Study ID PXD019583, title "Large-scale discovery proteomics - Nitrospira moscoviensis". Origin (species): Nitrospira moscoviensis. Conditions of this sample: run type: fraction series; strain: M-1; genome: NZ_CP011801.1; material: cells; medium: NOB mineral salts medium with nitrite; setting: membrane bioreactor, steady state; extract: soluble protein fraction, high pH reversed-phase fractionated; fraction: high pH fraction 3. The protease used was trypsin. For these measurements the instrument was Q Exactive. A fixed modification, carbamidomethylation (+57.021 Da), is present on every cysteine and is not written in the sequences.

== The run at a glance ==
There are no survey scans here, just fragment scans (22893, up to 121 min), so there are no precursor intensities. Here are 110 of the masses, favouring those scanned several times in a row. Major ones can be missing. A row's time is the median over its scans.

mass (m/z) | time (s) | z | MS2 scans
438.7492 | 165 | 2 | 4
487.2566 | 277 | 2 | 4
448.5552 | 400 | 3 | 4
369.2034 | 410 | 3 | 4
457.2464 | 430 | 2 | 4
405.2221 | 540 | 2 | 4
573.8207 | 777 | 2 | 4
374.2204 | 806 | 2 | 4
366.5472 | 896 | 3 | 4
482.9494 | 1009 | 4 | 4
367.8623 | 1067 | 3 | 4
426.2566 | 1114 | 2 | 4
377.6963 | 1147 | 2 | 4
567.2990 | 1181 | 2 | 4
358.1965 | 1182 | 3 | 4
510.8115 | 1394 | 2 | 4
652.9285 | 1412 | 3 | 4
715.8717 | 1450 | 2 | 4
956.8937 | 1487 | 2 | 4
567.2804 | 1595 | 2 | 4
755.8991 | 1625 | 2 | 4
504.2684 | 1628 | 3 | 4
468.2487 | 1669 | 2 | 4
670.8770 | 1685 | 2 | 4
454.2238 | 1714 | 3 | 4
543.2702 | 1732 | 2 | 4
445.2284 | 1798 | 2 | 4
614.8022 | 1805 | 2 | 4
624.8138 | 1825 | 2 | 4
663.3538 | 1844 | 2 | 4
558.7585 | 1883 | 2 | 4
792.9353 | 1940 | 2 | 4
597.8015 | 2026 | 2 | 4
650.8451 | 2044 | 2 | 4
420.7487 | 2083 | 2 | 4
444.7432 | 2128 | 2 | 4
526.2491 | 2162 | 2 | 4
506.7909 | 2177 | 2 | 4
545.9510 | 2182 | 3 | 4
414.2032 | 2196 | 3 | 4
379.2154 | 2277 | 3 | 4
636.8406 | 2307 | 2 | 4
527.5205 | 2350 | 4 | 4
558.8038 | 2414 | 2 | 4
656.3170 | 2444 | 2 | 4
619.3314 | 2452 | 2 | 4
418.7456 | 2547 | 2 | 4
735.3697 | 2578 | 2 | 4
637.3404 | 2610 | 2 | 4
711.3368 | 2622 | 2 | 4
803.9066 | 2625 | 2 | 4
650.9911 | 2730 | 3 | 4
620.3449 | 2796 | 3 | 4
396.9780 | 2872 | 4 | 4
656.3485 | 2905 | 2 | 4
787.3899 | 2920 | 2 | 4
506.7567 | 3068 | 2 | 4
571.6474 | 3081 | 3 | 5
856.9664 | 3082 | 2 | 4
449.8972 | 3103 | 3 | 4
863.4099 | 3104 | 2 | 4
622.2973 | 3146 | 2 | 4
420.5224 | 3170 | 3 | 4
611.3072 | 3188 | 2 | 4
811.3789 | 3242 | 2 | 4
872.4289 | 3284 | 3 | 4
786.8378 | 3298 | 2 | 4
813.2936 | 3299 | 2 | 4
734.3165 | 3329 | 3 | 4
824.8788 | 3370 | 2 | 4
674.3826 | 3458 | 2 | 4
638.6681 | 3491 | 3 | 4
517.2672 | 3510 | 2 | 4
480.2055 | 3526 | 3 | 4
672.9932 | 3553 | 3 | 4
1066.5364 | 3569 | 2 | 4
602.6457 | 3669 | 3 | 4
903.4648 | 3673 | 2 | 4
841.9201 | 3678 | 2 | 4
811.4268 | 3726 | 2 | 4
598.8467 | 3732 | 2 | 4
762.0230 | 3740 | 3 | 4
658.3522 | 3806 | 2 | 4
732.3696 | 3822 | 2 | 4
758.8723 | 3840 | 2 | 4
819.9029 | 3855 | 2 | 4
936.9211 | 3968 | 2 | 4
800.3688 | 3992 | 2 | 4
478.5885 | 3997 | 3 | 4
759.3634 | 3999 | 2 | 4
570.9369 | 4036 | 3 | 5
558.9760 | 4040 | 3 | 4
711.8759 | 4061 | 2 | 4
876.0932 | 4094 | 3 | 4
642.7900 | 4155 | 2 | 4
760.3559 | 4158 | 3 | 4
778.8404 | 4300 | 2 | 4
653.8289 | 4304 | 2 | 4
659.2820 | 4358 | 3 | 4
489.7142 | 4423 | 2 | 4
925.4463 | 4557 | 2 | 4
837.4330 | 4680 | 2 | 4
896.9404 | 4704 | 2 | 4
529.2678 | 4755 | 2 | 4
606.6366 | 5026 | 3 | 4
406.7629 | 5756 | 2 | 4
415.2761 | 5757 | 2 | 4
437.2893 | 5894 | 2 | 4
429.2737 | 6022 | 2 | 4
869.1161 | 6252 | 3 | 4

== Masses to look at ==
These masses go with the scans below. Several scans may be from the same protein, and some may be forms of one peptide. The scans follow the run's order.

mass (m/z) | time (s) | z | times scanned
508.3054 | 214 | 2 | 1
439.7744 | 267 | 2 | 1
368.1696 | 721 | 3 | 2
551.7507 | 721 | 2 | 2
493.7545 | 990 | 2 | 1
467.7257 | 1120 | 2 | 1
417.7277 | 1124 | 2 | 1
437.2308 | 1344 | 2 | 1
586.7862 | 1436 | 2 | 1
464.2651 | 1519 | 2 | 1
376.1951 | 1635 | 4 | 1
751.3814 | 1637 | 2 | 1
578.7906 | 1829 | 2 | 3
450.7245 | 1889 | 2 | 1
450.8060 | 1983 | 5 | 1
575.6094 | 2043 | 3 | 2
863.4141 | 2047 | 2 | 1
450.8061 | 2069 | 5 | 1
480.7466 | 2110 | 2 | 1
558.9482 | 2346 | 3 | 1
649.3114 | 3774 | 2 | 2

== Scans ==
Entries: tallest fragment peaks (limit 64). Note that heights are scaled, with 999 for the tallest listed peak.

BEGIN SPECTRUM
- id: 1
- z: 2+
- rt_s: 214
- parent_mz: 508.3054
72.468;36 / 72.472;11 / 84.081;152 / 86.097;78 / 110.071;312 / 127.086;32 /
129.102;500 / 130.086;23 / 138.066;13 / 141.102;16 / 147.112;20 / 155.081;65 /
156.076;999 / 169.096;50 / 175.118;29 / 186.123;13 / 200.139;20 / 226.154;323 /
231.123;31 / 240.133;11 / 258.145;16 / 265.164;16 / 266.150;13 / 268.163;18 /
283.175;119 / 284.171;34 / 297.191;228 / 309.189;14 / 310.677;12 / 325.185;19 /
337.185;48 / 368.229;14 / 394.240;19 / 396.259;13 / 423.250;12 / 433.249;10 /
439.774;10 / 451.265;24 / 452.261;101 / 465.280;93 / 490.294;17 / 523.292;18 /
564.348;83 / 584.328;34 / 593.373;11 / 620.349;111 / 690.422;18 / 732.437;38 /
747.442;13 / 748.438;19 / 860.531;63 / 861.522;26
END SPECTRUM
Likeliest peptide: LGPKPAPAKH, secure
Annotated peaks:
m/z 84.081: imm. K-NH3
m/z 86.097: imm. L/I
m/z 110.071: imm. H
m/z 127.086: GP-CO internal
m/z 138.066: y1-H2O
m/z 141.102: PA-CO internal
m/z 155.081: GP internal
m/z 156.076: y1
m/z 169.096: PA internal
m/z 200.139: AK internal
m/z 226.154: PK internal
m/z 240.133: APA internal
m/z 266.150: PAP internal
m/z 268.163: b3
m/z 283.175: GPK internal
m/z 284.171: y2
m/z 297.191: KPA internal
m/z 310.677: y6++
m/z 337.185: PAPA internal
m/z 368.229: APAK internal
m/z 394.240: PKPA internal
m/z 396.259: b4
m/z 423.250: y8++
m/z 452.261: y4
m/z 465.280: PAPAK internal
m/z 523.292: y5
m/z 564.348: b6
m/z 620.349: y6
m/z 732.437: b8
m/z 748.438: y7
m/z 860.531: b9

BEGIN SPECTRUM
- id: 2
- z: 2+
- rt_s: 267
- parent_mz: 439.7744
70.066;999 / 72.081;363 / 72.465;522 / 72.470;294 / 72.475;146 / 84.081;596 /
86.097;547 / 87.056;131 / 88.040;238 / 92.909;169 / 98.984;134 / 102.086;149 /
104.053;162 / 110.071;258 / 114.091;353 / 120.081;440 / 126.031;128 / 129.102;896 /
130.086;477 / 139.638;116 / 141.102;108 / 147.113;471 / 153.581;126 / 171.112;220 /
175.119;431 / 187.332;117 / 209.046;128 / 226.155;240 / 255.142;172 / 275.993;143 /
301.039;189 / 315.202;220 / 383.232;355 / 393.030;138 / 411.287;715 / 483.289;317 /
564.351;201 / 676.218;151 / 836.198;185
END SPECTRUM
Compared with scan 1, this peptide measures about 137.06 Da lighter. Shared peaks include scan 1's b6. Shifted by that mass: scan 1's y2 to 147.113 (y1 here), y4 to 315.202 (y3 here), y6 to 483.289 (y5 here).
Likeliest peptide: LGPKPAPAK, secure
Annotated peaks:
m/z 70.066: imm. P
m/z 84.081: imm. K-NH3
m/z 86.097: imm. L/I
m/z 129.102: y1-H2O
m/z 130.086: y1-NH3
m/z 147.113: y1
m/z 171.112: b2
m/z 315.202: y3
m/z 383.232: y8++
m/z 483.289: y5
m/z 564.351: b6

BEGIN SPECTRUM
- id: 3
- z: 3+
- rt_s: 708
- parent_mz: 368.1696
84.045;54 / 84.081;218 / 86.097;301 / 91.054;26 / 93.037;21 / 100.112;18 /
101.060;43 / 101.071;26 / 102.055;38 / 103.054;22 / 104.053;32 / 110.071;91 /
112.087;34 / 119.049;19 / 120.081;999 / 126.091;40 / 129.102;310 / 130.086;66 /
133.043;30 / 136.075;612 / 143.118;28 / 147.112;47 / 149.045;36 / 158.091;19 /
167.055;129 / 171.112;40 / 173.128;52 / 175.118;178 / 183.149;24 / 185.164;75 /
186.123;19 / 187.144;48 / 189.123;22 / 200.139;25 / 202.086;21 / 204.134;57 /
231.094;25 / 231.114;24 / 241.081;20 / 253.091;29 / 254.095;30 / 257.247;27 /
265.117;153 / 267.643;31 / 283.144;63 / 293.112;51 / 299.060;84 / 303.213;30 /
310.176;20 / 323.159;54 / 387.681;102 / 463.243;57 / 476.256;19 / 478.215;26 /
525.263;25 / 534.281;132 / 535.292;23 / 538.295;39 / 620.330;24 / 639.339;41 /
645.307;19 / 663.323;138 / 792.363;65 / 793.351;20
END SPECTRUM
Likeliest peptide: FYEEACKR, secure
Annotated peaks:
m/z 84.045: imm. E-H2O
m/z 84.081: imm. K-NH3
m/z 102.055: imm. E
m/z 112.087: imm. R-NH3
m/z 120.081: imm. F
m/z 133.043: imm. C(cam)
m/z 136.075: imm. Y
m/z 158.091: y1-NH3
m/z 175.118: y1
m/z 265.117: YE-CO internal
m/z 267.643: y4++
m/z 283.144: a2
m/z 293.112: YE internal
m/z 303.213: y2
m/z 323.159: y5-H2O++
m/z 387.681: y6-H2O++
m/z 463.243: y3
m/z 478.215: y7++
m/z 534.281: y4
m/z 645.307: y5-H2O
m/z 663.323: y5
m/z 792.363: y6

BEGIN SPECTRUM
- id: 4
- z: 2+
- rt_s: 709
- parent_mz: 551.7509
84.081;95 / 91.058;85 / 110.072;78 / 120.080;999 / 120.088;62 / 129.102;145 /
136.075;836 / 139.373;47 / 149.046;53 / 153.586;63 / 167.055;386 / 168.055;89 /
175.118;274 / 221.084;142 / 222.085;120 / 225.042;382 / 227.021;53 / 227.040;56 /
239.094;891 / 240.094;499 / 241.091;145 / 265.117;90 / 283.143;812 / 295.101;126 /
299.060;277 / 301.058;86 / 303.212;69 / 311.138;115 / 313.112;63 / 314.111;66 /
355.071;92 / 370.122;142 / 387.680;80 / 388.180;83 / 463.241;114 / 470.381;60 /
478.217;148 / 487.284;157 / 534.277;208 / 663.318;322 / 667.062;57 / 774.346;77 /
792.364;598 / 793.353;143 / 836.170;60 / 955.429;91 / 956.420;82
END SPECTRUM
Same neutral mass as scan 3, at another charge and at about the same time. Shared peaks include that scan's y1, y2, y3, y4, y5, y6 and y7++.
Likeliest peptide: FYEEACKR, secure
Annotated peaks:
m/z 84.081: imm. K-NH3
m/z 120.080: imm. F
m/z 136.075: imm. Y
m/z 175.118: y1
m/z 283.143: a2
m/z 303.212: y2
m/z 311.138: b2
m/z 387.680: y6-H2O++
m/z 463.241: y3
m/z 478.217: y7++
m/z 534.277: y4
m/z 663.318: y5
m/z 774.346: y6-H2O
m/z 792.364: y6
m/z 955.429: y7

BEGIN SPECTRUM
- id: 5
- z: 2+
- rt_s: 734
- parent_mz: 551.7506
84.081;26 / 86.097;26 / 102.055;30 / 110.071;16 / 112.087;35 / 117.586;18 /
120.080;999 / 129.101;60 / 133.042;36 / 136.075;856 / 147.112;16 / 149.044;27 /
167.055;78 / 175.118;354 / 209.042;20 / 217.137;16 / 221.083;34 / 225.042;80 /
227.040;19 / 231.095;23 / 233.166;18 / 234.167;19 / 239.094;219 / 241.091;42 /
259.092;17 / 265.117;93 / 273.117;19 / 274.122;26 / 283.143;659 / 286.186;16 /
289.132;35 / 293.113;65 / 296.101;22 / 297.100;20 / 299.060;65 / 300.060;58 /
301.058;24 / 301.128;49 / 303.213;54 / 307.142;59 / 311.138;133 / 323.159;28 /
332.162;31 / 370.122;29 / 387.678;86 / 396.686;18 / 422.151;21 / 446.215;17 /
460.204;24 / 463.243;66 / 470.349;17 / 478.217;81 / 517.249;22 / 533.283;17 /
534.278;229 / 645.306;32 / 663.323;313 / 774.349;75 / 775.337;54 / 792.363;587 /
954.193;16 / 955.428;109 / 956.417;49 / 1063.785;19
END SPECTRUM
The same neutral mass as scan 3, in a different charge state and at about the same time. The peaks in common include scan 3's y1, y2, y3, y4, y5, y6 and y7++.
Likeliest peptide: FYEEACKR, secure
Annotated peaks:
m/z 84.081: imm. K-NH3
m/z 102.055: imm. E
m/z 112.087: imm. R-NH3
m/z 120.080: imm. F
m/z 133.042: imm. C(cam)
m/z 136.075: imm. Y
m/z 175.118: y1
m/z 231.095: EE-CO internal
m/z 259.092: EE internal
m/z 265.117: YE-CO internal
m/z 283.143: a2
m/z 286.186: y2-NH3
m/z 289.132: CK internal
m/z 293.113: YE internal
m/z 303.213: y2
m/z 311.138: b2
m/z 323.159: y5-H2O++
m/z 332.162: y5++
m/z 387.678: y6-H2O++
m/z 396.686: y6++
m/z 422.151: YEE internal
m/z 446.215: y3-NH3
m/z 463.243: y3
m/z 478.217: y7++
m/z 517.249: y4-NH3
m/z 534.278: y4
m/z 645.306: y5-H2O
m/z 663.323: y5
m/z 774.349: y6-H2O
m/z 775.337: y6-NH3
m/z 792.363: y6
m/z 955.428: y7

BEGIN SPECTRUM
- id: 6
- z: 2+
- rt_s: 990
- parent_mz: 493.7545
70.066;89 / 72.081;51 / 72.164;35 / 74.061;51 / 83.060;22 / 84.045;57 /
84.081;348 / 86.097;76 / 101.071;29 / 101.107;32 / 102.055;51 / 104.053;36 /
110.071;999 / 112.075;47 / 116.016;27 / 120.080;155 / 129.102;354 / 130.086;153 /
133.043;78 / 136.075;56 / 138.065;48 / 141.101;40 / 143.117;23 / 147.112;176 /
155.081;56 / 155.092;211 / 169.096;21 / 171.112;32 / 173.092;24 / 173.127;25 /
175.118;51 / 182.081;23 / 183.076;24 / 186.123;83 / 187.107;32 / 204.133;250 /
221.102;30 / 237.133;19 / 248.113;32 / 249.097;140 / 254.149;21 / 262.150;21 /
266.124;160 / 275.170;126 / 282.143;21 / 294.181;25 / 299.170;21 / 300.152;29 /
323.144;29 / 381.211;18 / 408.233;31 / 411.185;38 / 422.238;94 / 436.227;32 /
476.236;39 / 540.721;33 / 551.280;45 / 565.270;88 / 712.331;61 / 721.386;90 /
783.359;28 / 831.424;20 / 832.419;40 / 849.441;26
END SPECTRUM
Likeliest peptide: HQGIEFAGK, secure
Annotated peaks:
m/z 84.045: imm. E-H2O
m/z 84.081: imm. K-NH3
m/z 86.097: imm. L/I
m/z 101.071: imm. Q
m/z 101.107: imm. K
m/z 102.055: imm. E
m/z 110.071: imm. H
m/z 120.080: imm. F
m/z 129.102: y1-H2O
m/z 130.086: y1-NH3
m/z 143.117: GI-CO internal
m/z 147.112: y1
m/z 171.112: GI internal
m/z 186.123: y2-H2O
m/z 187.107: y2-NH3
m/z 204.133: y2
m/z 248.113: b2-H2O
m/z 249.097: b2-NH3
m/z 266.124: b2
m/z 275.170: y3
m/z 282.143: GIE-H2O internal
m/z 299.170: QGI internal
m/z 300.152: GIE internal
m/z 323.144: b3
m/z 408.233: a4
m/z 422.238: y4
m/z 436.227: b4
m/z 551.280: y5
m/z 565.270: b5
m/z 712.331: b6
m/z 721.386: y7
m/z 831.424: y8-H2O
m/z 832.419: y8-NH3
m/z 849.441: y8

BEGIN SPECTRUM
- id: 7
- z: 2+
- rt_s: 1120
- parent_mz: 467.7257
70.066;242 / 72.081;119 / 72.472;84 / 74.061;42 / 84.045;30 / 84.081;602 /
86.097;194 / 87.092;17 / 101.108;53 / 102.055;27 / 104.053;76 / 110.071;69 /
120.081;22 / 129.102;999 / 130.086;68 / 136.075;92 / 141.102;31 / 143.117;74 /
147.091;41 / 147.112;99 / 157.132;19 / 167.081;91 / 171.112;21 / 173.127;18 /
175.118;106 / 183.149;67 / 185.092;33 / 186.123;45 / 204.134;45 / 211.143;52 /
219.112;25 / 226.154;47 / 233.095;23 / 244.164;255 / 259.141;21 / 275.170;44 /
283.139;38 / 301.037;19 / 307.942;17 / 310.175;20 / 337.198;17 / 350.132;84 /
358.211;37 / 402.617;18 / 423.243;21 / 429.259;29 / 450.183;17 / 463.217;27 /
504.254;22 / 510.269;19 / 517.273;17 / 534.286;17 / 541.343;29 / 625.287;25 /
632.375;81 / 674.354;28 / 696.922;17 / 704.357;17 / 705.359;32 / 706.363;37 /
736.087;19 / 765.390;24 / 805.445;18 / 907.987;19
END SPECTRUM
Likeliest peptide: EMGLGHYK, favoured
Annotated peaks:
m/z 84.045: imm. E-H2O
m/z 84.081: imm. K-NH3
m/z 86.097: imm. L/I
m/z 101.108: imm. K
m/z 102.055: a1
m/z 104.053: imm. M
m/z 110.071: imm. H
m/z 129.102: y1-H2O
m/z 130.086: y1-NH3
m/z 136.075: imm. Y
m/z 147.112: y1
m/z 233.095: a2
m/z 310.175: y2
m/z 504.254: y4
m/z 674.354: y6

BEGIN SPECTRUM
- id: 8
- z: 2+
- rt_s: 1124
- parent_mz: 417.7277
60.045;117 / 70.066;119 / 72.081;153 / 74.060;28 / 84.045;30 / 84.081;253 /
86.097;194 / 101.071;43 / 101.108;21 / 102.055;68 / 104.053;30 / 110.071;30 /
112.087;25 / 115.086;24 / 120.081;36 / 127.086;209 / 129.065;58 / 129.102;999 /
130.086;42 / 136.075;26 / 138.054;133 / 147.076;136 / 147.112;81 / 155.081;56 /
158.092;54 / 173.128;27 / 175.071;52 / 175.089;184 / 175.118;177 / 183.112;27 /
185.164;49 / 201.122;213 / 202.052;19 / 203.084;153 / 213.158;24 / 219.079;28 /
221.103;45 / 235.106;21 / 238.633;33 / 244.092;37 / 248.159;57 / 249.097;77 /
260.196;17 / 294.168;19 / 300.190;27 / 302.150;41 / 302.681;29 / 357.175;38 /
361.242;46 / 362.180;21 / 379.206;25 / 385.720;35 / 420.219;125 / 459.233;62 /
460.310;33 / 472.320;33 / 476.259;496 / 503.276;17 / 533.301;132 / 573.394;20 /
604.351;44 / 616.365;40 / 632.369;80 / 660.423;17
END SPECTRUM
Likeliest peptide: AMVLGSTR, secure
Annotated peaks:
m/z 60.045: imm. S
m/z 72.081: imm. V
m/z 74.060: imm. T
m/z 86.097: imm. L/I
m/z 104.053: imm. M
m/z 112.087: imm. R-NH3
m/z 158.092: y1-NH3
m/z 175.089: a2
m/z 175.118: y1
m/z 203.084: b2
m/z 302.150: b3
m/z 420.219: y4
m/z 533.301: y5
m/z 632.369: y6
Apparently also in the isolation window: SSSLVLTK, 2+, precursor 417.75. Ions: y1 147.112, b2 175.071, y2 248.159, y3 361.242, y4 460.310, y5 573.394, y6 660.423

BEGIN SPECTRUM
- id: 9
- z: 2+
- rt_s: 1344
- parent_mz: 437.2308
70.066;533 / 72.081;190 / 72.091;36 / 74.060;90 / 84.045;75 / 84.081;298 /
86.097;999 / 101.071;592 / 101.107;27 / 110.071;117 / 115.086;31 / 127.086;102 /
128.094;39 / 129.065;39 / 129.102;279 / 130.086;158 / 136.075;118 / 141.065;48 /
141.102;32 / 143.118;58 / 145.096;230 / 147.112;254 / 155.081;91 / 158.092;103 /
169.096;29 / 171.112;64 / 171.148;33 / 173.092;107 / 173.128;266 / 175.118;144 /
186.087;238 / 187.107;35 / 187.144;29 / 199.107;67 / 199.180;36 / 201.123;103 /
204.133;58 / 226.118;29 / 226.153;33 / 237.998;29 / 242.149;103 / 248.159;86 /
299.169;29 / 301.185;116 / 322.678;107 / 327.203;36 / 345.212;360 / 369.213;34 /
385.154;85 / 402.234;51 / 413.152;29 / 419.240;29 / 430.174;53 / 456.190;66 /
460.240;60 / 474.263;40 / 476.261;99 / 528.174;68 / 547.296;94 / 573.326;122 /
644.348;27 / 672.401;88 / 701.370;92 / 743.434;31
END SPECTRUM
Likeliest peptide: TAGPAGPFR, secure
Annotated peaks:
m/z 70.066: imm. P
m/z 74.060: a1
m/z 145.096: a2
m/z 155.081: b2-H2O
m/z 158.092: y1-NH3
m/z 173.092: b2
m/z 175.118: y1
m/z 226.118: AGP internal
m/z 322.678: y6++
m/z 419.240: y3
m/z 476.261: y4
m/z 547.296: y5
m/z 644.348: y6
m/z 701.370: y7

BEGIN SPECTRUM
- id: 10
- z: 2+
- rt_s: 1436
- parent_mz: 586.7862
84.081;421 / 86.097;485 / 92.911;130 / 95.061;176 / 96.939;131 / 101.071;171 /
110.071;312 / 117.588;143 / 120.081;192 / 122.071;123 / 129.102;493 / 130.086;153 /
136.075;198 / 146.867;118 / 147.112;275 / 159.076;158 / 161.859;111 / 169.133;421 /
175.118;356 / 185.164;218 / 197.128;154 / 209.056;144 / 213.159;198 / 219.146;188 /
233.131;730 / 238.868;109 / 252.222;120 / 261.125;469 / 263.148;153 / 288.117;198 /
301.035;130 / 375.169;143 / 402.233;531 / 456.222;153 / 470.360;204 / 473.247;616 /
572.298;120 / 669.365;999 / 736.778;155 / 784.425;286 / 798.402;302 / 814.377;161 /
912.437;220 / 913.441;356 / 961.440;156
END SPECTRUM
Likeliest peptide: M[Oxidation]LNEPVPGGSR, secure
Annotated peaks:
m/z 86.097: imm. L/I
m/z 175.118: y1
m/z 197.128: b2-CH4SO
m/z 233.131: a2
m/z 261.125: b2
m/z 375.169: b3
m/z 456.222: y5-NH3
m/z 473.247: y5
m/z 669.365: y7
m/z 798.402: y8
m/z 912.437: y9

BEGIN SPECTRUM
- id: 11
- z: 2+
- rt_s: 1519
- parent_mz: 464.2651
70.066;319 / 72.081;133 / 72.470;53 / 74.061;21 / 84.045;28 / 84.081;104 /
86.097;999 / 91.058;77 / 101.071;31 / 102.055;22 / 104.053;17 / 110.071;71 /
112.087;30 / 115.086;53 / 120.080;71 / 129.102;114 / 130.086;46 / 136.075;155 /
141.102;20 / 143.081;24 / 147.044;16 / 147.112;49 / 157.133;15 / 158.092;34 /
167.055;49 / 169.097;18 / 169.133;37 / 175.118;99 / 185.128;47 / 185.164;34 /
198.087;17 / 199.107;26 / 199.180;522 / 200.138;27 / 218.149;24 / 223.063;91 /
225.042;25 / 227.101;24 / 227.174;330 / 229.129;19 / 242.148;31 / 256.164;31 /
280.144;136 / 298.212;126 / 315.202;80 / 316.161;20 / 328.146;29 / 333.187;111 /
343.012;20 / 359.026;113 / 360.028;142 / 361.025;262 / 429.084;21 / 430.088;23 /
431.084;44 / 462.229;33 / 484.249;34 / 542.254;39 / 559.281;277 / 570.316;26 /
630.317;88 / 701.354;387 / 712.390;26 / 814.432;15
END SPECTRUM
Likeliest peptide: LLAAPETGR, secure
Annotated peaks:
m/z 70.066: imm. P
m/z 74.061: imm. T
m/z 84.045: imm. E-H2O
m/z 86.097: imm. L/I
m/z 102.055: imm. E
m/z 112.087: imm. R-NH3
m/z 115.086: AA-CO internal
m/z 141.102: AP-CO internal
m/z 143.081: AA internal
m/z 157.133: LA-CO internal
m/z 158.092: y1-NH3
m/z 169.097: AP internal
m/z 175.118: y1
m/z 185.128: LA internal
m/z 199.107: PE-CO internal
m/z 199.180: a2
m/z 227.101: PE internal
m/z 227.174: b2
m/z 256.164: LAA internal
m/z 280.144: y5++
m/z 298.212: b3
m/z 316.161: y3-NH3
m/z 333.187: y3
m/z 462.229: y4
m/z 542.254: y5-NH3
m/z 559.281: y5
m/z 630.317: y6
m/z 701.354: y7
m/z 814.432: y8

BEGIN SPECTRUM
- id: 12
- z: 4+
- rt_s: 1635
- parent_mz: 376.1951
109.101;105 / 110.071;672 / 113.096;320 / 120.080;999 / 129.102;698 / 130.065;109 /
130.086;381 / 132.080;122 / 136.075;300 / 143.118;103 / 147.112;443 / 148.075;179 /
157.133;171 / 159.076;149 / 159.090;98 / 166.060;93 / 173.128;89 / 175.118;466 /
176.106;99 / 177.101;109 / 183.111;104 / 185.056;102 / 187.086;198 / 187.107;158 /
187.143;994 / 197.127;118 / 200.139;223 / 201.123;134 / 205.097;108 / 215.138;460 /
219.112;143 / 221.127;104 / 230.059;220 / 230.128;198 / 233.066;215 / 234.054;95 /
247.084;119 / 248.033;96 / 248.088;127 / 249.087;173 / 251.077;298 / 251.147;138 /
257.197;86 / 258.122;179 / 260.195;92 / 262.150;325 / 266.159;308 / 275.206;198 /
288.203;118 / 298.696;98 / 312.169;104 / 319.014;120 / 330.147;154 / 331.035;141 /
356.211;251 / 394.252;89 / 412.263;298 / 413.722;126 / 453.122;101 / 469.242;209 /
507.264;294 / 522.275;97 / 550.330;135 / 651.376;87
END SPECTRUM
Likeliest peptide: TLFGEQDDAIHKK, secure
Annotated peaks:
m/z 110.071: imm. H
m/z 120.080: imm. F
m/z 129.102: y1-H2O
m/z 130.086: y1-NH3
m/z 147.112: y1
m/z 187.143: a2
m/z 197.127: b2-H2O
m/z 215.138: b2
m/z 257.197: y2-H2O
m/z 275.206: y2
m/z 298.696: y5++
m/z 356.211: y6++
m/z 394.252: y3-H2O
m/z 412.263: y3
m/z 413.722: y7++
m/z 469.242: y8-NH3++

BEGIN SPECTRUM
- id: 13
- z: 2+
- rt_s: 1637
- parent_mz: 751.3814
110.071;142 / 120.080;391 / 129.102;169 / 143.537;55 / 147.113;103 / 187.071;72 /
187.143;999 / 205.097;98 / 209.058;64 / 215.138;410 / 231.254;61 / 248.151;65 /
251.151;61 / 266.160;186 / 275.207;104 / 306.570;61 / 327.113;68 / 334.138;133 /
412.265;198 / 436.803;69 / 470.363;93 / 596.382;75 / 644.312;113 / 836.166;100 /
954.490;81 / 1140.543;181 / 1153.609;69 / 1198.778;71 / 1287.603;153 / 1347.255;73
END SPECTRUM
The same neutral mass as scan 12, at another charge and at about the same time. The peaks in common include that scan's b2, y1, y2 and y3.
Likeliest peptide: TLFGEQDDAIHKK, secure
Annotated peaks:
m/z 110.071: imm. H
m/z 120.080: imm. F
m/z 129.102: y1-H2O
m/z 147.113: y1
m/z 187.071: GE internal
m/z 187.143: a2
m/z 205.097: FG internal
m/z 215.138: b2
m/z 266.160: HK internal
m/z 275.207: y2
m/z 334.138: FGE internal
m/z 412.265: y3
m/z 596.382: y5
m/z 644.312: y11++
m/z 954.490: y8
m/z 1140.543: y10
m/z 1287.603: y11

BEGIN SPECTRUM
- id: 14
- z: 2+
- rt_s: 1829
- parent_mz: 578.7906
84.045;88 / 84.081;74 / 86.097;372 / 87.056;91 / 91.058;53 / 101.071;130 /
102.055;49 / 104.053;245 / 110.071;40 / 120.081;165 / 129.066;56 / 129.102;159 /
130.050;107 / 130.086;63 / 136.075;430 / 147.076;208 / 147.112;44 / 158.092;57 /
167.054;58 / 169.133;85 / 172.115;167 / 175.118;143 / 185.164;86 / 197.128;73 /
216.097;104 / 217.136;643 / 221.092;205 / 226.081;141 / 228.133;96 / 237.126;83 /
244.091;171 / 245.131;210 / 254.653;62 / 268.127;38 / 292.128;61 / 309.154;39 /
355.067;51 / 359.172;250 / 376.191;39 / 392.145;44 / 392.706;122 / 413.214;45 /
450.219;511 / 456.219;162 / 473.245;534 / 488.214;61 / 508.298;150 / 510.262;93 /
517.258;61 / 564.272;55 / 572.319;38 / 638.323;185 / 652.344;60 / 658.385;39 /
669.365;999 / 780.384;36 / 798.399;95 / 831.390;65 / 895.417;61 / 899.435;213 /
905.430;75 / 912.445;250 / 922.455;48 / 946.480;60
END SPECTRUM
Against scan 10, this peptide measures about 15.99 Da lighter. Shared peaks include scan 10's y1, y5, y7, y8 and y9. Shifted by that mass: scan 10's b2 to 245.131, b3 to 359.172.
Likeliest peptide: MLNEPVPGGSR, secure
Annotated peaks:
m/z 84.045: imm. E-H2O
m/z 86.097: imm. L/I
m/z 87.056: imm. N
m/z 102.055: imm. E
m/z 104.053: imm. M
m/z 158.092: y1-NH3
m/z 169.133: PV-CO internal
m/z 175.118: y1
m/z 197.128: PV internal
m/z 216.097: NE-CO internal
m/z 217.136: a2
m/z 226.081: NE-H2O internal
m/z 228.133: LN internal
m/z 237.126: y5++
m/z 244.091: NE internal
m/z 245.131: b2
m/z 359.172: b3
m/z 376.191: y4
m/z 456.219: y5-NH3
m/z 473.245: y5
m/z 488.214: b4
m/z 572.319: y6
m/z 652.344: y7-NH3
m/z 669.365: y7
m/z 780.384: y8-H2O
m/z 798.399: y8
m/z 895.417: b9
m/z 912.445: y9

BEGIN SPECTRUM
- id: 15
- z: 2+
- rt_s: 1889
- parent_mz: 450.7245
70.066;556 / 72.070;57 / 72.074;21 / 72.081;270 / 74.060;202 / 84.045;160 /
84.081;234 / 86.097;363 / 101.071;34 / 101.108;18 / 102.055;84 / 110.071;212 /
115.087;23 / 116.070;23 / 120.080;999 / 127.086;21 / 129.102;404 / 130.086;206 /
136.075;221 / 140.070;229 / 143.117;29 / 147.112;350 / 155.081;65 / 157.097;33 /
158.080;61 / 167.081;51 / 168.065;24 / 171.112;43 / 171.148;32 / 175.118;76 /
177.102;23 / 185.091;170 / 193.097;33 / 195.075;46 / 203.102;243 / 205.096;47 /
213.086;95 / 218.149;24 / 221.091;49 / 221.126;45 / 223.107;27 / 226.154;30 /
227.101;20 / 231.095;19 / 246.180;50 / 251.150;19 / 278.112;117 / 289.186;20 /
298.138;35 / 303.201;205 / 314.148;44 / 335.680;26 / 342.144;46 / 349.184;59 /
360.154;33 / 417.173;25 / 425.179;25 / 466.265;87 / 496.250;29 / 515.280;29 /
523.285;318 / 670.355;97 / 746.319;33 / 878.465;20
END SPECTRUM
Likeliest peptide: ETFGYGVK, secure
Annotated peaks:
m/z 72.081: imm. V
m/z 74.060: imm. T
m/z 84.045: imm. E-H2O
m/z 84.081: imm. K-NH3
m/z 101.108: imm. K
m/z 102.055: a1
m/z 120.080: imm. F
m/z 129.102: y1-H2O
m/z 130.086: y1-NH3
m/z 136.075: imm. Y
m/z 147.112: y1
m/z 157.097: GV internal
m/z 177.102: FG-CO internal
m/z 193.097: GY-CO internal
m/z 203.102: a2
m/z 205.096: FG internal
m/z 213.086: b2-H2O
m/z 221.091: GY internal
m/z 231.095: b2
m/z 246.180: y2
m/z 278.112: GYG internal
m/z 303.201: y3
m/z 335.680: y6++
m/z 360.154: b3-H2O
m/z 417.173: b4-H2O
m/z 425.179: FGYG internal
m/z 466.265: y4
m/z 523.285: y5
m/z 670.355: y6

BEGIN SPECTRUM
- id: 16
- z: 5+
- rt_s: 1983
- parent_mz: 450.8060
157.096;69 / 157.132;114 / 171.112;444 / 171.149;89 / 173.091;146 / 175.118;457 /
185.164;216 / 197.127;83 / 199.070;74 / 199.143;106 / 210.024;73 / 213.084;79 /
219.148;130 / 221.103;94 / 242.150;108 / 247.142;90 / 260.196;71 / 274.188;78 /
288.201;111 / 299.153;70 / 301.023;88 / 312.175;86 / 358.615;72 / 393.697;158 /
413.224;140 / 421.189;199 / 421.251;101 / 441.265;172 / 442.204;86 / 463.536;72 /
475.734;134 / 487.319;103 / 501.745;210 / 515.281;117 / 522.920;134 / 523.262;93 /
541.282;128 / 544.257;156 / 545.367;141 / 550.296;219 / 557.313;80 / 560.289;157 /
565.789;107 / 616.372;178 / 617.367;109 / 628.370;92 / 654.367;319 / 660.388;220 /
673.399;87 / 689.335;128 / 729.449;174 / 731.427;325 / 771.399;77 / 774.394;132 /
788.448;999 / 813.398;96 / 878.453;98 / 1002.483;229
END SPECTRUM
Likeliest peptide: GGVYDGATDM[Oxidation]HKPMSHEFVR, probable
Annotated peaks:
m/z 175.118: y1
m/z 274.188: y2
m/z 421.251: y3
m/z 501.745: y8++
m/z 544.257: y13+++
m/z 550.296: y4
m/z 565.789: y9++
m/z 774.394: y6
m/z 1002.483: y8

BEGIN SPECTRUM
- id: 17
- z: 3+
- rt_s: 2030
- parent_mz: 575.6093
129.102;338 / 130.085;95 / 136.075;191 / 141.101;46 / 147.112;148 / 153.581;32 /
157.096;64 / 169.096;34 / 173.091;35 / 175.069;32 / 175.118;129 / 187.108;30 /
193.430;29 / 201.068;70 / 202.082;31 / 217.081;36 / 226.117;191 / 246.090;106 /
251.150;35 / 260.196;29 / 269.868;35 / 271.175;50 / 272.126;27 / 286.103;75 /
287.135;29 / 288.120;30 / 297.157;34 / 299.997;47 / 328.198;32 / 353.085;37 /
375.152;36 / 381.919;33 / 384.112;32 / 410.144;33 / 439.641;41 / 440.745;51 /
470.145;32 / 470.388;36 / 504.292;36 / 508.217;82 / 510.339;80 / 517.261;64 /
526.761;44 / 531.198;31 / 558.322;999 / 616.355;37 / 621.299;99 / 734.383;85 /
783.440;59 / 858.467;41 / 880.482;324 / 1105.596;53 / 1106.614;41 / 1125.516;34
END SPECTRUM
Likeliest peptide: MNSSEAPQPGTDHLLK, probable
Annotated peaks:
m/z 129.102: y1-H2O
m/z 130.085: y1-NH3
m/z 147.112: y1
m/z 246.090: b2
m/z 260.196: y2
m/z 288.120: SEA internal
m/z 297.157: APQ internal
m/z 375.152: SSEA internal
m/z 440.745: y8++
m/z 510.339: y4
m/z 621.299: PGTDHL internal
m/z 783.440: y7
m/z 880.482: y8
m/z 1105.596: y10

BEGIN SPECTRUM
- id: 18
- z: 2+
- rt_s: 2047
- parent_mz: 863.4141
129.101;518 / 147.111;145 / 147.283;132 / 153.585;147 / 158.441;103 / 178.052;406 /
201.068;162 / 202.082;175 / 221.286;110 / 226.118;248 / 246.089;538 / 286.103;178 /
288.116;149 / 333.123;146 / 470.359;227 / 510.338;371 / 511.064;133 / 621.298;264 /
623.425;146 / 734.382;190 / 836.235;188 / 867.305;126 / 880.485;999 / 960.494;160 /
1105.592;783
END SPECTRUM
Likeliest peptide: MNSSEAPQPGTDHLLK with an M+1 precursor, probable
Annotated peaks:
m/z 129.101: y1-H2O
m/z 147.111: y1
m/z 202.082: NS internal
m/z 226.118: PQ internal
m/z 246.089: b2
m/z 288.116: SEA internal
m/z 333.123: b3
m/z 510.338: y4
m/z 621.298: PGTDHL internal
m/z 880.485: y8
m/z 1105.592: y10

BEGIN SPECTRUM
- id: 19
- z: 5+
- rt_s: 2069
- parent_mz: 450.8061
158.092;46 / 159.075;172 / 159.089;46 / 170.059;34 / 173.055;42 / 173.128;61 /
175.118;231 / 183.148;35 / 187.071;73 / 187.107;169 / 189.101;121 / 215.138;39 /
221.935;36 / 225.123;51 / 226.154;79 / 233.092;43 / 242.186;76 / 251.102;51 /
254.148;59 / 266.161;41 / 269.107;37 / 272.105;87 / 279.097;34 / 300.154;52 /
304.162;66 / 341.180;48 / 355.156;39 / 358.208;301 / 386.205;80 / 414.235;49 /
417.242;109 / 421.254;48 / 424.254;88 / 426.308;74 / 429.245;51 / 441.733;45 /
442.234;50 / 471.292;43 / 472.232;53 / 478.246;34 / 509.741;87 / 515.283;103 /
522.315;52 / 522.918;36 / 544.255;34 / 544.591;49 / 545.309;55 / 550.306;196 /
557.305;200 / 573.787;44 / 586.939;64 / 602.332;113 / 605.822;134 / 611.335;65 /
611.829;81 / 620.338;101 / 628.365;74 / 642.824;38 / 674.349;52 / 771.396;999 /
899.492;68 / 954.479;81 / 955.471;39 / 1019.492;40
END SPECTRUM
The same precursor as scan 16. A modification may sit on another residue here, which would move the fragments between the two sites. Recurring here: scan 16's y1, y3, y4 and y13+++.
Likeliest peptide: GGVYDGATDMHKPM[Oxidation]SHEFVR, probable
Annotated peaks:
m/z 158.092: y1-NH3
m/z 175.118: y1
m/z 421.254: y3
m/z 472.232: y11+++
m/z 509.741: y8++
m/z 544.255: y13+++
m/z 544.591: y13+++ isotope
m/z 550.306: y4
m/z 573.787: y9++
m/z 586.939: y15+++
m/z 954.479: y8-CH4SO
Apparently also in the isolation window: DAIMIPNK, 2+, precursor 451.24. Ions: b2 187.071, b3 300.154, y3 358.208, y4 471.292, y5 602.332

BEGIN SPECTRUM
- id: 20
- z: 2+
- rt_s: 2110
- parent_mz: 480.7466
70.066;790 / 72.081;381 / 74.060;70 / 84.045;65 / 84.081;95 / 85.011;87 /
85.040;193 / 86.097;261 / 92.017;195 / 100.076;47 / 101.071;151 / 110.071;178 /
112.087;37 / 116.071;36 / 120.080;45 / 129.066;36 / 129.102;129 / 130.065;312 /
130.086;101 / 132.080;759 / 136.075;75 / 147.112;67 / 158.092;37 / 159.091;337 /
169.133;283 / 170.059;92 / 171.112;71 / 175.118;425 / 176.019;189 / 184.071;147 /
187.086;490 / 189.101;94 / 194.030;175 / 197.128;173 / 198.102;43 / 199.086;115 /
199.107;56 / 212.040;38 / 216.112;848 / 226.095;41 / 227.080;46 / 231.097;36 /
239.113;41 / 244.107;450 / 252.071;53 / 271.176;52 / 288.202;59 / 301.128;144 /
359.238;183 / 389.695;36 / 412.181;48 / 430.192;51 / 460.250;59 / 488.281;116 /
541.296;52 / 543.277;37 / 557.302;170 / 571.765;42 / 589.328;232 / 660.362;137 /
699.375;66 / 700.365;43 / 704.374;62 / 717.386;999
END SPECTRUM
Likeliest peptide: GWGATEAIR, secure
Annotated peaks:
m/z 74.060: imm. T
m/z 84.045: imm. E-H2O
m/z 86.097: imm. L/I
m/z 101.071: GA-CO internal
m/z 112.087: imm. R-NH3
m/z 129.066: GA internal
m/z 158.092: y1-NH3
m/z 159.091: imm. W
m/z 175.118: y1
m/z 216.112: a2
m/z 226.095: b2-H2O
m/z 231.097: TE internal
m/z 244.107: b2
m/z 271.176: y2-NH3
m/z 288.202: y2
m/z 301.128: b3
m/z 359.238: y3
m/z 488.281: y4
m/z 589.328: y5
m/z 660.362: y6
m/z 699.375: y7-H2O
m/z 700.365: y7-NH3
m/z 717.386: y7

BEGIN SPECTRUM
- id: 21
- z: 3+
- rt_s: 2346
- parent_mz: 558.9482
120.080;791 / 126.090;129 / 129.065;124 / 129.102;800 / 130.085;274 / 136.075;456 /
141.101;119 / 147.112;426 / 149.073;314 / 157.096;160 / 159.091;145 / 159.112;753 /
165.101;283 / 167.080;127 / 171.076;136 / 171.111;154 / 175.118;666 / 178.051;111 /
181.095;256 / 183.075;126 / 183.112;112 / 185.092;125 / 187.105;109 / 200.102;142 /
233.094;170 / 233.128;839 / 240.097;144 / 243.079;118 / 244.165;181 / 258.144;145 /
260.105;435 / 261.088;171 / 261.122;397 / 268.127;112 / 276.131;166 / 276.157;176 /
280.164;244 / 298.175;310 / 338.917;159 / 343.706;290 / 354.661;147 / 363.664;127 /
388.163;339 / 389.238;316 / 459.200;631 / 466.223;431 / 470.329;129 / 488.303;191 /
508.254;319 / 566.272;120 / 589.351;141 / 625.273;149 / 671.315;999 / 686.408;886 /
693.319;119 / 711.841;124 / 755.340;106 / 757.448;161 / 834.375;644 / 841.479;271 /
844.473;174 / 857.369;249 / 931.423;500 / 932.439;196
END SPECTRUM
Likeliest peptide: MQQAPSTSSAPTVLEK, secure
Annotated peaks:
m/z 129.102: y1-H2O
m/z 130.085: y1-NH3
m/z 147.112: y1
m/z 243.079: b2-NH3
m/z 258.144: y2-H2O
m/z 260.105: b2
m/z 276.157: y2
m/z 280.164: PTV-H2O internal
m/z 298.175: PTV internal
m/z 343.706: y6++
m/z 388.163: b3
m/z 389.238: y3
m/z 459.200: b4
m/z 488.303: y4
m/z 589.351: y5
m/z 625.273: b6-H2O
m/z 686.408: y6
m/z 757.448: y7
m/z 844.473: y8

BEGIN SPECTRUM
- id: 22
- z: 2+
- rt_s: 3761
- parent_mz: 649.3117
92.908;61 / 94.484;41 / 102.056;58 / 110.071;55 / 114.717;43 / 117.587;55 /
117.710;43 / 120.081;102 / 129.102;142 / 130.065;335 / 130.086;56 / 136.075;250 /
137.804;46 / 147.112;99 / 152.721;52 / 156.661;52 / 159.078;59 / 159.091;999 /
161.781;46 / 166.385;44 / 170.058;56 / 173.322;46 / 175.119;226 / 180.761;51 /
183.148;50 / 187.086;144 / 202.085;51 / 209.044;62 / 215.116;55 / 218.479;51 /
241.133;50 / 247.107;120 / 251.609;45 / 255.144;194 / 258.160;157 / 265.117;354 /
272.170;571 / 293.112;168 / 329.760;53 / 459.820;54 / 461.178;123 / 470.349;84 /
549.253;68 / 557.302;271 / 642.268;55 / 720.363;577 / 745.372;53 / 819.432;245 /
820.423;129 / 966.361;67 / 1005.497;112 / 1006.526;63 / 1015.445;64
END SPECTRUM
Likeliest peptide: EYWVYGVEPR, secure
Annotated peaks:
m/z 102.056: a1
m/z 136.075: imm. Y
m/z 159.091: imm. W
m/z 175.119: y1
m/z 255.144: y2-NH3
m/z 265.117: a2
m/z 272.170: y2
m/z 293.112: b2
m/z 461.178: b3-H2O
m/z 557.302: y5
m/z 720.363: y6
m/z 819.432: y7

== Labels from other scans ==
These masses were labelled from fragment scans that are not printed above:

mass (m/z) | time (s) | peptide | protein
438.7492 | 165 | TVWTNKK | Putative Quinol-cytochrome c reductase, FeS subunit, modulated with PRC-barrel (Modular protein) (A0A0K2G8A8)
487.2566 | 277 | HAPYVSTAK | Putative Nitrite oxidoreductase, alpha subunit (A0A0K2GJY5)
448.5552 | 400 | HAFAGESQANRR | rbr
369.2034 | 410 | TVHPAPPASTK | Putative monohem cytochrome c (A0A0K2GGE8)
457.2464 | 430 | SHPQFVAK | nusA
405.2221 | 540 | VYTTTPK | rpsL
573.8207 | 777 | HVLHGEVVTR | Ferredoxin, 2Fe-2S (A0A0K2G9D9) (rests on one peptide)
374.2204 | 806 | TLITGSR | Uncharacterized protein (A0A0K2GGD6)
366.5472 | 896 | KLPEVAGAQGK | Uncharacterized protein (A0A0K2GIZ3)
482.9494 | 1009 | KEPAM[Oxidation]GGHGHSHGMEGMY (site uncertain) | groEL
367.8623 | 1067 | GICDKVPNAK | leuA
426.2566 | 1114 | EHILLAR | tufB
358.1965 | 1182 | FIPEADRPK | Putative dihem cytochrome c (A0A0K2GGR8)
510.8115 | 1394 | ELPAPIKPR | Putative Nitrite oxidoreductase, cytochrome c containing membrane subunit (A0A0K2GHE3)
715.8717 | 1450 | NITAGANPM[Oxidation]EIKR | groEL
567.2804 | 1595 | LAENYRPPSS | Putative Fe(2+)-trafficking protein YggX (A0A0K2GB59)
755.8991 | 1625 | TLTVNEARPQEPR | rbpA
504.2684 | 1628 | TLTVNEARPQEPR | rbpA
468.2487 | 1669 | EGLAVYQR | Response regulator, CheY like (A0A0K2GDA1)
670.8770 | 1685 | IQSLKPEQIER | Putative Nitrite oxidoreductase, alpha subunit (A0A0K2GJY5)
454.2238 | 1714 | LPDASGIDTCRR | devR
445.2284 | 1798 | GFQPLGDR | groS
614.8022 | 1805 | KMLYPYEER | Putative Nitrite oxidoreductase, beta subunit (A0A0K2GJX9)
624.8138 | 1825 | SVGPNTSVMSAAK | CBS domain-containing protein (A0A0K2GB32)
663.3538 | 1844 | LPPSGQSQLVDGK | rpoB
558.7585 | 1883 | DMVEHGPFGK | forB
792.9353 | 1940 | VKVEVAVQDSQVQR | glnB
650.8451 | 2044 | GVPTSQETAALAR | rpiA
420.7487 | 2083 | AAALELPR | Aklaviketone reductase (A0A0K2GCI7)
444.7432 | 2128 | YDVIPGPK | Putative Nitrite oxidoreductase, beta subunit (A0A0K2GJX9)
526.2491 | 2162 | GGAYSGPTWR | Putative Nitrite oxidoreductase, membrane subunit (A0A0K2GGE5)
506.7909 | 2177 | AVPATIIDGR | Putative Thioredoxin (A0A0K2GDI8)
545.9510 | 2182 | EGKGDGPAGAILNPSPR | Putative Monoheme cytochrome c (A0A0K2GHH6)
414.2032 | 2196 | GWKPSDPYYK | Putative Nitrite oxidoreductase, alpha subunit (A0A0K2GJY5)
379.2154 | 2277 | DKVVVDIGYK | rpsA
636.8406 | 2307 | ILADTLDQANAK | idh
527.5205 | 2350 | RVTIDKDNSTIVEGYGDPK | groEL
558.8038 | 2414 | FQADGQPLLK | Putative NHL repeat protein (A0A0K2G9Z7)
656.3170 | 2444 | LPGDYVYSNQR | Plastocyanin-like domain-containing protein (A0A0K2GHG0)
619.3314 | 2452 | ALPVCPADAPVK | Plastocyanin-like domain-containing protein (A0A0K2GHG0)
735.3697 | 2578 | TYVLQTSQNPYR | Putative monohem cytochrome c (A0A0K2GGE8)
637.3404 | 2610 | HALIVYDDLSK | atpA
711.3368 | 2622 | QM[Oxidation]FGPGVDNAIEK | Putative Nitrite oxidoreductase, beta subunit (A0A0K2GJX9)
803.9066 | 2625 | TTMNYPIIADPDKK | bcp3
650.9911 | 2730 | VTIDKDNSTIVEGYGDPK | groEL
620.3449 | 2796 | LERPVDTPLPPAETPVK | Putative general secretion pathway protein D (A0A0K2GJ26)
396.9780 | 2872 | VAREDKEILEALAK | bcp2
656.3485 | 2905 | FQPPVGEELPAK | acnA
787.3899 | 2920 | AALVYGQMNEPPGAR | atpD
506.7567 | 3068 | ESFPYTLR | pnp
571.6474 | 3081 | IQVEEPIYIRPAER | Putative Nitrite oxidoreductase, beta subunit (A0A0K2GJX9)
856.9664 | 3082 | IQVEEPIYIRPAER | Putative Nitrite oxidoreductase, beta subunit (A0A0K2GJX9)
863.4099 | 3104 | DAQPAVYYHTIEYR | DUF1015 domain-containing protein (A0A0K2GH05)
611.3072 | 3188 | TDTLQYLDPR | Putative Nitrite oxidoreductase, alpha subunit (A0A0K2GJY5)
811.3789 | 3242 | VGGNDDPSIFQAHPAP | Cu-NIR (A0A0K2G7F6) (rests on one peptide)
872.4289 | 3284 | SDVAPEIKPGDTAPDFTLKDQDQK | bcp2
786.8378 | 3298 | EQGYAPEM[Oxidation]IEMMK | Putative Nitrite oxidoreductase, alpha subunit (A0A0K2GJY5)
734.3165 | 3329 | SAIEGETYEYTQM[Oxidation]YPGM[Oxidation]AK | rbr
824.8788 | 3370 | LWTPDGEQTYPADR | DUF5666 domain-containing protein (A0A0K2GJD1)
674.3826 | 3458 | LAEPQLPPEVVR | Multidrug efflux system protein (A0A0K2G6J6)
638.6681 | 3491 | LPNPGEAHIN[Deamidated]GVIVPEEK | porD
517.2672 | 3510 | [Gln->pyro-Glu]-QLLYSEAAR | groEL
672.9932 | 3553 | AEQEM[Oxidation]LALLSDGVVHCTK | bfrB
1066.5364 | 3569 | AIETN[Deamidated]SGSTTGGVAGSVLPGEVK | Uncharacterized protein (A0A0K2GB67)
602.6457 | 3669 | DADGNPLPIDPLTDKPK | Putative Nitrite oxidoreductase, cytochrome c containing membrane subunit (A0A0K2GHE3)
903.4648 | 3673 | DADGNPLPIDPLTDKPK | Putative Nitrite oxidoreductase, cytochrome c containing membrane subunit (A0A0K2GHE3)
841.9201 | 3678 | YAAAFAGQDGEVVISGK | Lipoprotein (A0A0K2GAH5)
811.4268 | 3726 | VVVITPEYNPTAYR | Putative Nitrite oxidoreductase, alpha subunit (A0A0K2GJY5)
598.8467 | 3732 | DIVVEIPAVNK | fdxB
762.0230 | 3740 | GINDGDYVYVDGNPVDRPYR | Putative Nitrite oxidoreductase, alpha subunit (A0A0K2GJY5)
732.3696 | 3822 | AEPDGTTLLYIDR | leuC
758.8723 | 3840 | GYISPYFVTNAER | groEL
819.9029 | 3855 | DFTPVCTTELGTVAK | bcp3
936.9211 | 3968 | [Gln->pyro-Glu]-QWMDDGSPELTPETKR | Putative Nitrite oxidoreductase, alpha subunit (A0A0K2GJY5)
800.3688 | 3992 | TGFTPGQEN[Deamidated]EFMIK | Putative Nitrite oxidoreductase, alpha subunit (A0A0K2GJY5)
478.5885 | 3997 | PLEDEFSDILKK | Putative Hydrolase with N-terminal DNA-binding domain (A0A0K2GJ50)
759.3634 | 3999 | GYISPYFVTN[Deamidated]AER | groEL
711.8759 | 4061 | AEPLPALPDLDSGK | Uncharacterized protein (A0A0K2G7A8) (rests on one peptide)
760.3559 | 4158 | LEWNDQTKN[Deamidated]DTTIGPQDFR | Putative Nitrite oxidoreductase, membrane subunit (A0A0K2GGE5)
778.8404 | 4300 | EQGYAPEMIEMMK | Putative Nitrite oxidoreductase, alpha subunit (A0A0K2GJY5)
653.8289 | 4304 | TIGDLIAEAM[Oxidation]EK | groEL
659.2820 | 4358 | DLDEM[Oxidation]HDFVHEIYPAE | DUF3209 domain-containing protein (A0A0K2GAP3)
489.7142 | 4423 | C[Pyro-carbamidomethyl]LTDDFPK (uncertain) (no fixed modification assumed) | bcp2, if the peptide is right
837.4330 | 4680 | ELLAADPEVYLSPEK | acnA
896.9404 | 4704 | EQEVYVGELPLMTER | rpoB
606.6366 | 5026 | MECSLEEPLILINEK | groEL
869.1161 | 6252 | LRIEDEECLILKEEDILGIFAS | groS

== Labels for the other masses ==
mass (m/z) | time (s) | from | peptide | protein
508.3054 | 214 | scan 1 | LGPKPAPAKH | Uncharacterized protein (A0A0K2G7W9)
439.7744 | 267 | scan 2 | LGPKPAPAK | Uncharacterized protein (A0A0K2G7W9)
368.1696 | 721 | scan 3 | FYEEACKR | Putative NiFe hydrogenase large subunit (A0A088NAA0)
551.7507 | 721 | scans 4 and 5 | FYEEACKR | Putative NiFe hydrogenase large subunit (A0A088NAA0)
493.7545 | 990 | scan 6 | HQGIEFAGK | fecA
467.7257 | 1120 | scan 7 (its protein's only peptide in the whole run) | EMGLGHYK (uncertain) | Putative Leu/Ile/Val-binding protein, periplasmic-binding component of ABC transport system (A0A0K2G7P8), if the peptide is right (rests on one peptide)
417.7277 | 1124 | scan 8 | AMVLGSTR | lpd
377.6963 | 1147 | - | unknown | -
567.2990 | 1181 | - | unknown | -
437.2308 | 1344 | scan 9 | TAGPAGPFR | Putative Quinol-cytochrome c reductase, cytochrome b subunit (A0A0K2G872)
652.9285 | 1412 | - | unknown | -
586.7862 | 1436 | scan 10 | M[Oxidation]LNEPVPGGSR | Putative Quinol-cytochrome c reductase, cytochrome b subunit (A0A0K2G872)
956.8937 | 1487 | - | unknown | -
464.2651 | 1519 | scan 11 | LLAAPETGR | lpd
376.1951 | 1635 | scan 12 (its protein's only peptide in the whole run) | TLFGEQDDAIHKK | tpiA (rests on one peptide)
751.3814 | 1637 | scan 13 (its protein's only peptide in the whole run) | TLFGEQDDAIHKK | tpiA (rests on one peptide)
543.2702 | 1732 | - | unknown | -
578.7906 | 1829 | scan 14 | MLNEPVPGGSR | Putative Quinol-cytochrome c reductase, cytochrome b subunit (A0A0K2G872)
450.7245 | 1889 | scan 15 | ETFGYGVK | DUF3422 domain-containing protein (A0A0K2GH96)
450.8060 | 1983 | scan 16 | GGVYDGATDM[Oxidation]HKPMSHEFVR | Putative NiFe hydrogenase large subunit (A0A088NAA0)
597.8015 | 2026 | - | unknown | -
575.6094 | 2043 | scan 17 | MNSSEAPQPGTDHLLK | DUF3422 domain-containing protein (A0A0K2GH96)
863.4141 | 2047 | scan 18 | MNSSEAPQPGTDHLLK with an M+1 precursor | DUF3422 domain-containing protein (A0A0K2GH96)
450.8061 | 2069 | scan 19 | GGVYDGATDMHKPM[Oxidation]SHEFVR | Putative NiFe hydrogenase large subunit (A0A088NAA0)
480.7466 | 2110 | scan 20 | GWGATEAIR | Putative NiFe hydrogenase large subunit (A0A088NAA0)
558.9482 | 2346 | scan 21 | MQQAPSTSSAPTVLEK | Putative Quinol-cytochrome c reductase, cytochrome b subunit (A0A0K2G872)
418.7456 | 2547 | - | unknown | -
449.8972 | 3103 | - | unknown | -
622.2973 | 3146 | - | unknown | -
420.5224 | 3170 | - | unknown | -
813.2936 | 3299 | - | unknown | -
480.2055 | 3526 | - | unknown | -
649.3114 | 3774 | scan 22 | EYWVYGVEPR | fecA
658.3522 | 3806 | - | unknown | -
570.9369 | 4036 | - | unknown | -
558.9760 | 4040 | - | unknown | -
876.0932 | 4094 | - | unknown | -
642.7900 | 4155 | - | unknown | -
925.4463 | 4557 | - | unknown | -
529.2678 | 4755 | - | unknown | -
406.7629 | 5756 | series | likely an ethoxylated polymer, one of a series with steps of C2H4O | -
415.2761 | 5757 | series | likely an ethoxylated polymer, one of a series with steps of C2H4O | -
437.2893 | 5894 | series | likely an ethoxylated polymer, one of a series with steps of C2H4O | -
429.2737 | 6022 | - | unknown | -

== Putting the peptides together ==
- Scans 1 and 2: 2 peptides of Uncharacterized protein (NITMOv2_0589, A0A0K2G7W9). These scans cover residues 53-62 of its 62 residues.
- Scans 3, 4, 5, 16, 19 and 20: 3 peptides of Putative NiFe hydrogenase large subunit (NITMOv2_1640, A0A088NAA0). These scans cover residues 127-134, 285-304 and 434-442 of its 531 residues.
- Scans 6 and 22: 2 peptides of Iron(III) dicitrate transport protein FecA (fecA, A0A0K2G9R9). These scans cover residues 415-424 and 634-642 of its 810 residues.
- Scans 8 and 11: 2 peptides of Dihydrolipoyl dehydrogenase (lpd, A0A0K2GJQ9). These scans cover residues 376-383 and 388-396 of its 455 residues.
- Scans 9, 10, 14 and 21: 3 peptides of Putative Quinol-cytochrome c reductase, cytochrome b subunit (NITMOv2_0735, A0A0K2G872). These scans cover residues 4-19, 37-47 and 224-232 of its 373 residues.
- Scans 15, 17 and 18: 2 peptides of DUF3422 domain-containing protein (NITMOv2_3590, A0A0K2GH96). These scans cover residues 1-16 and 75-82 of its 455 residues.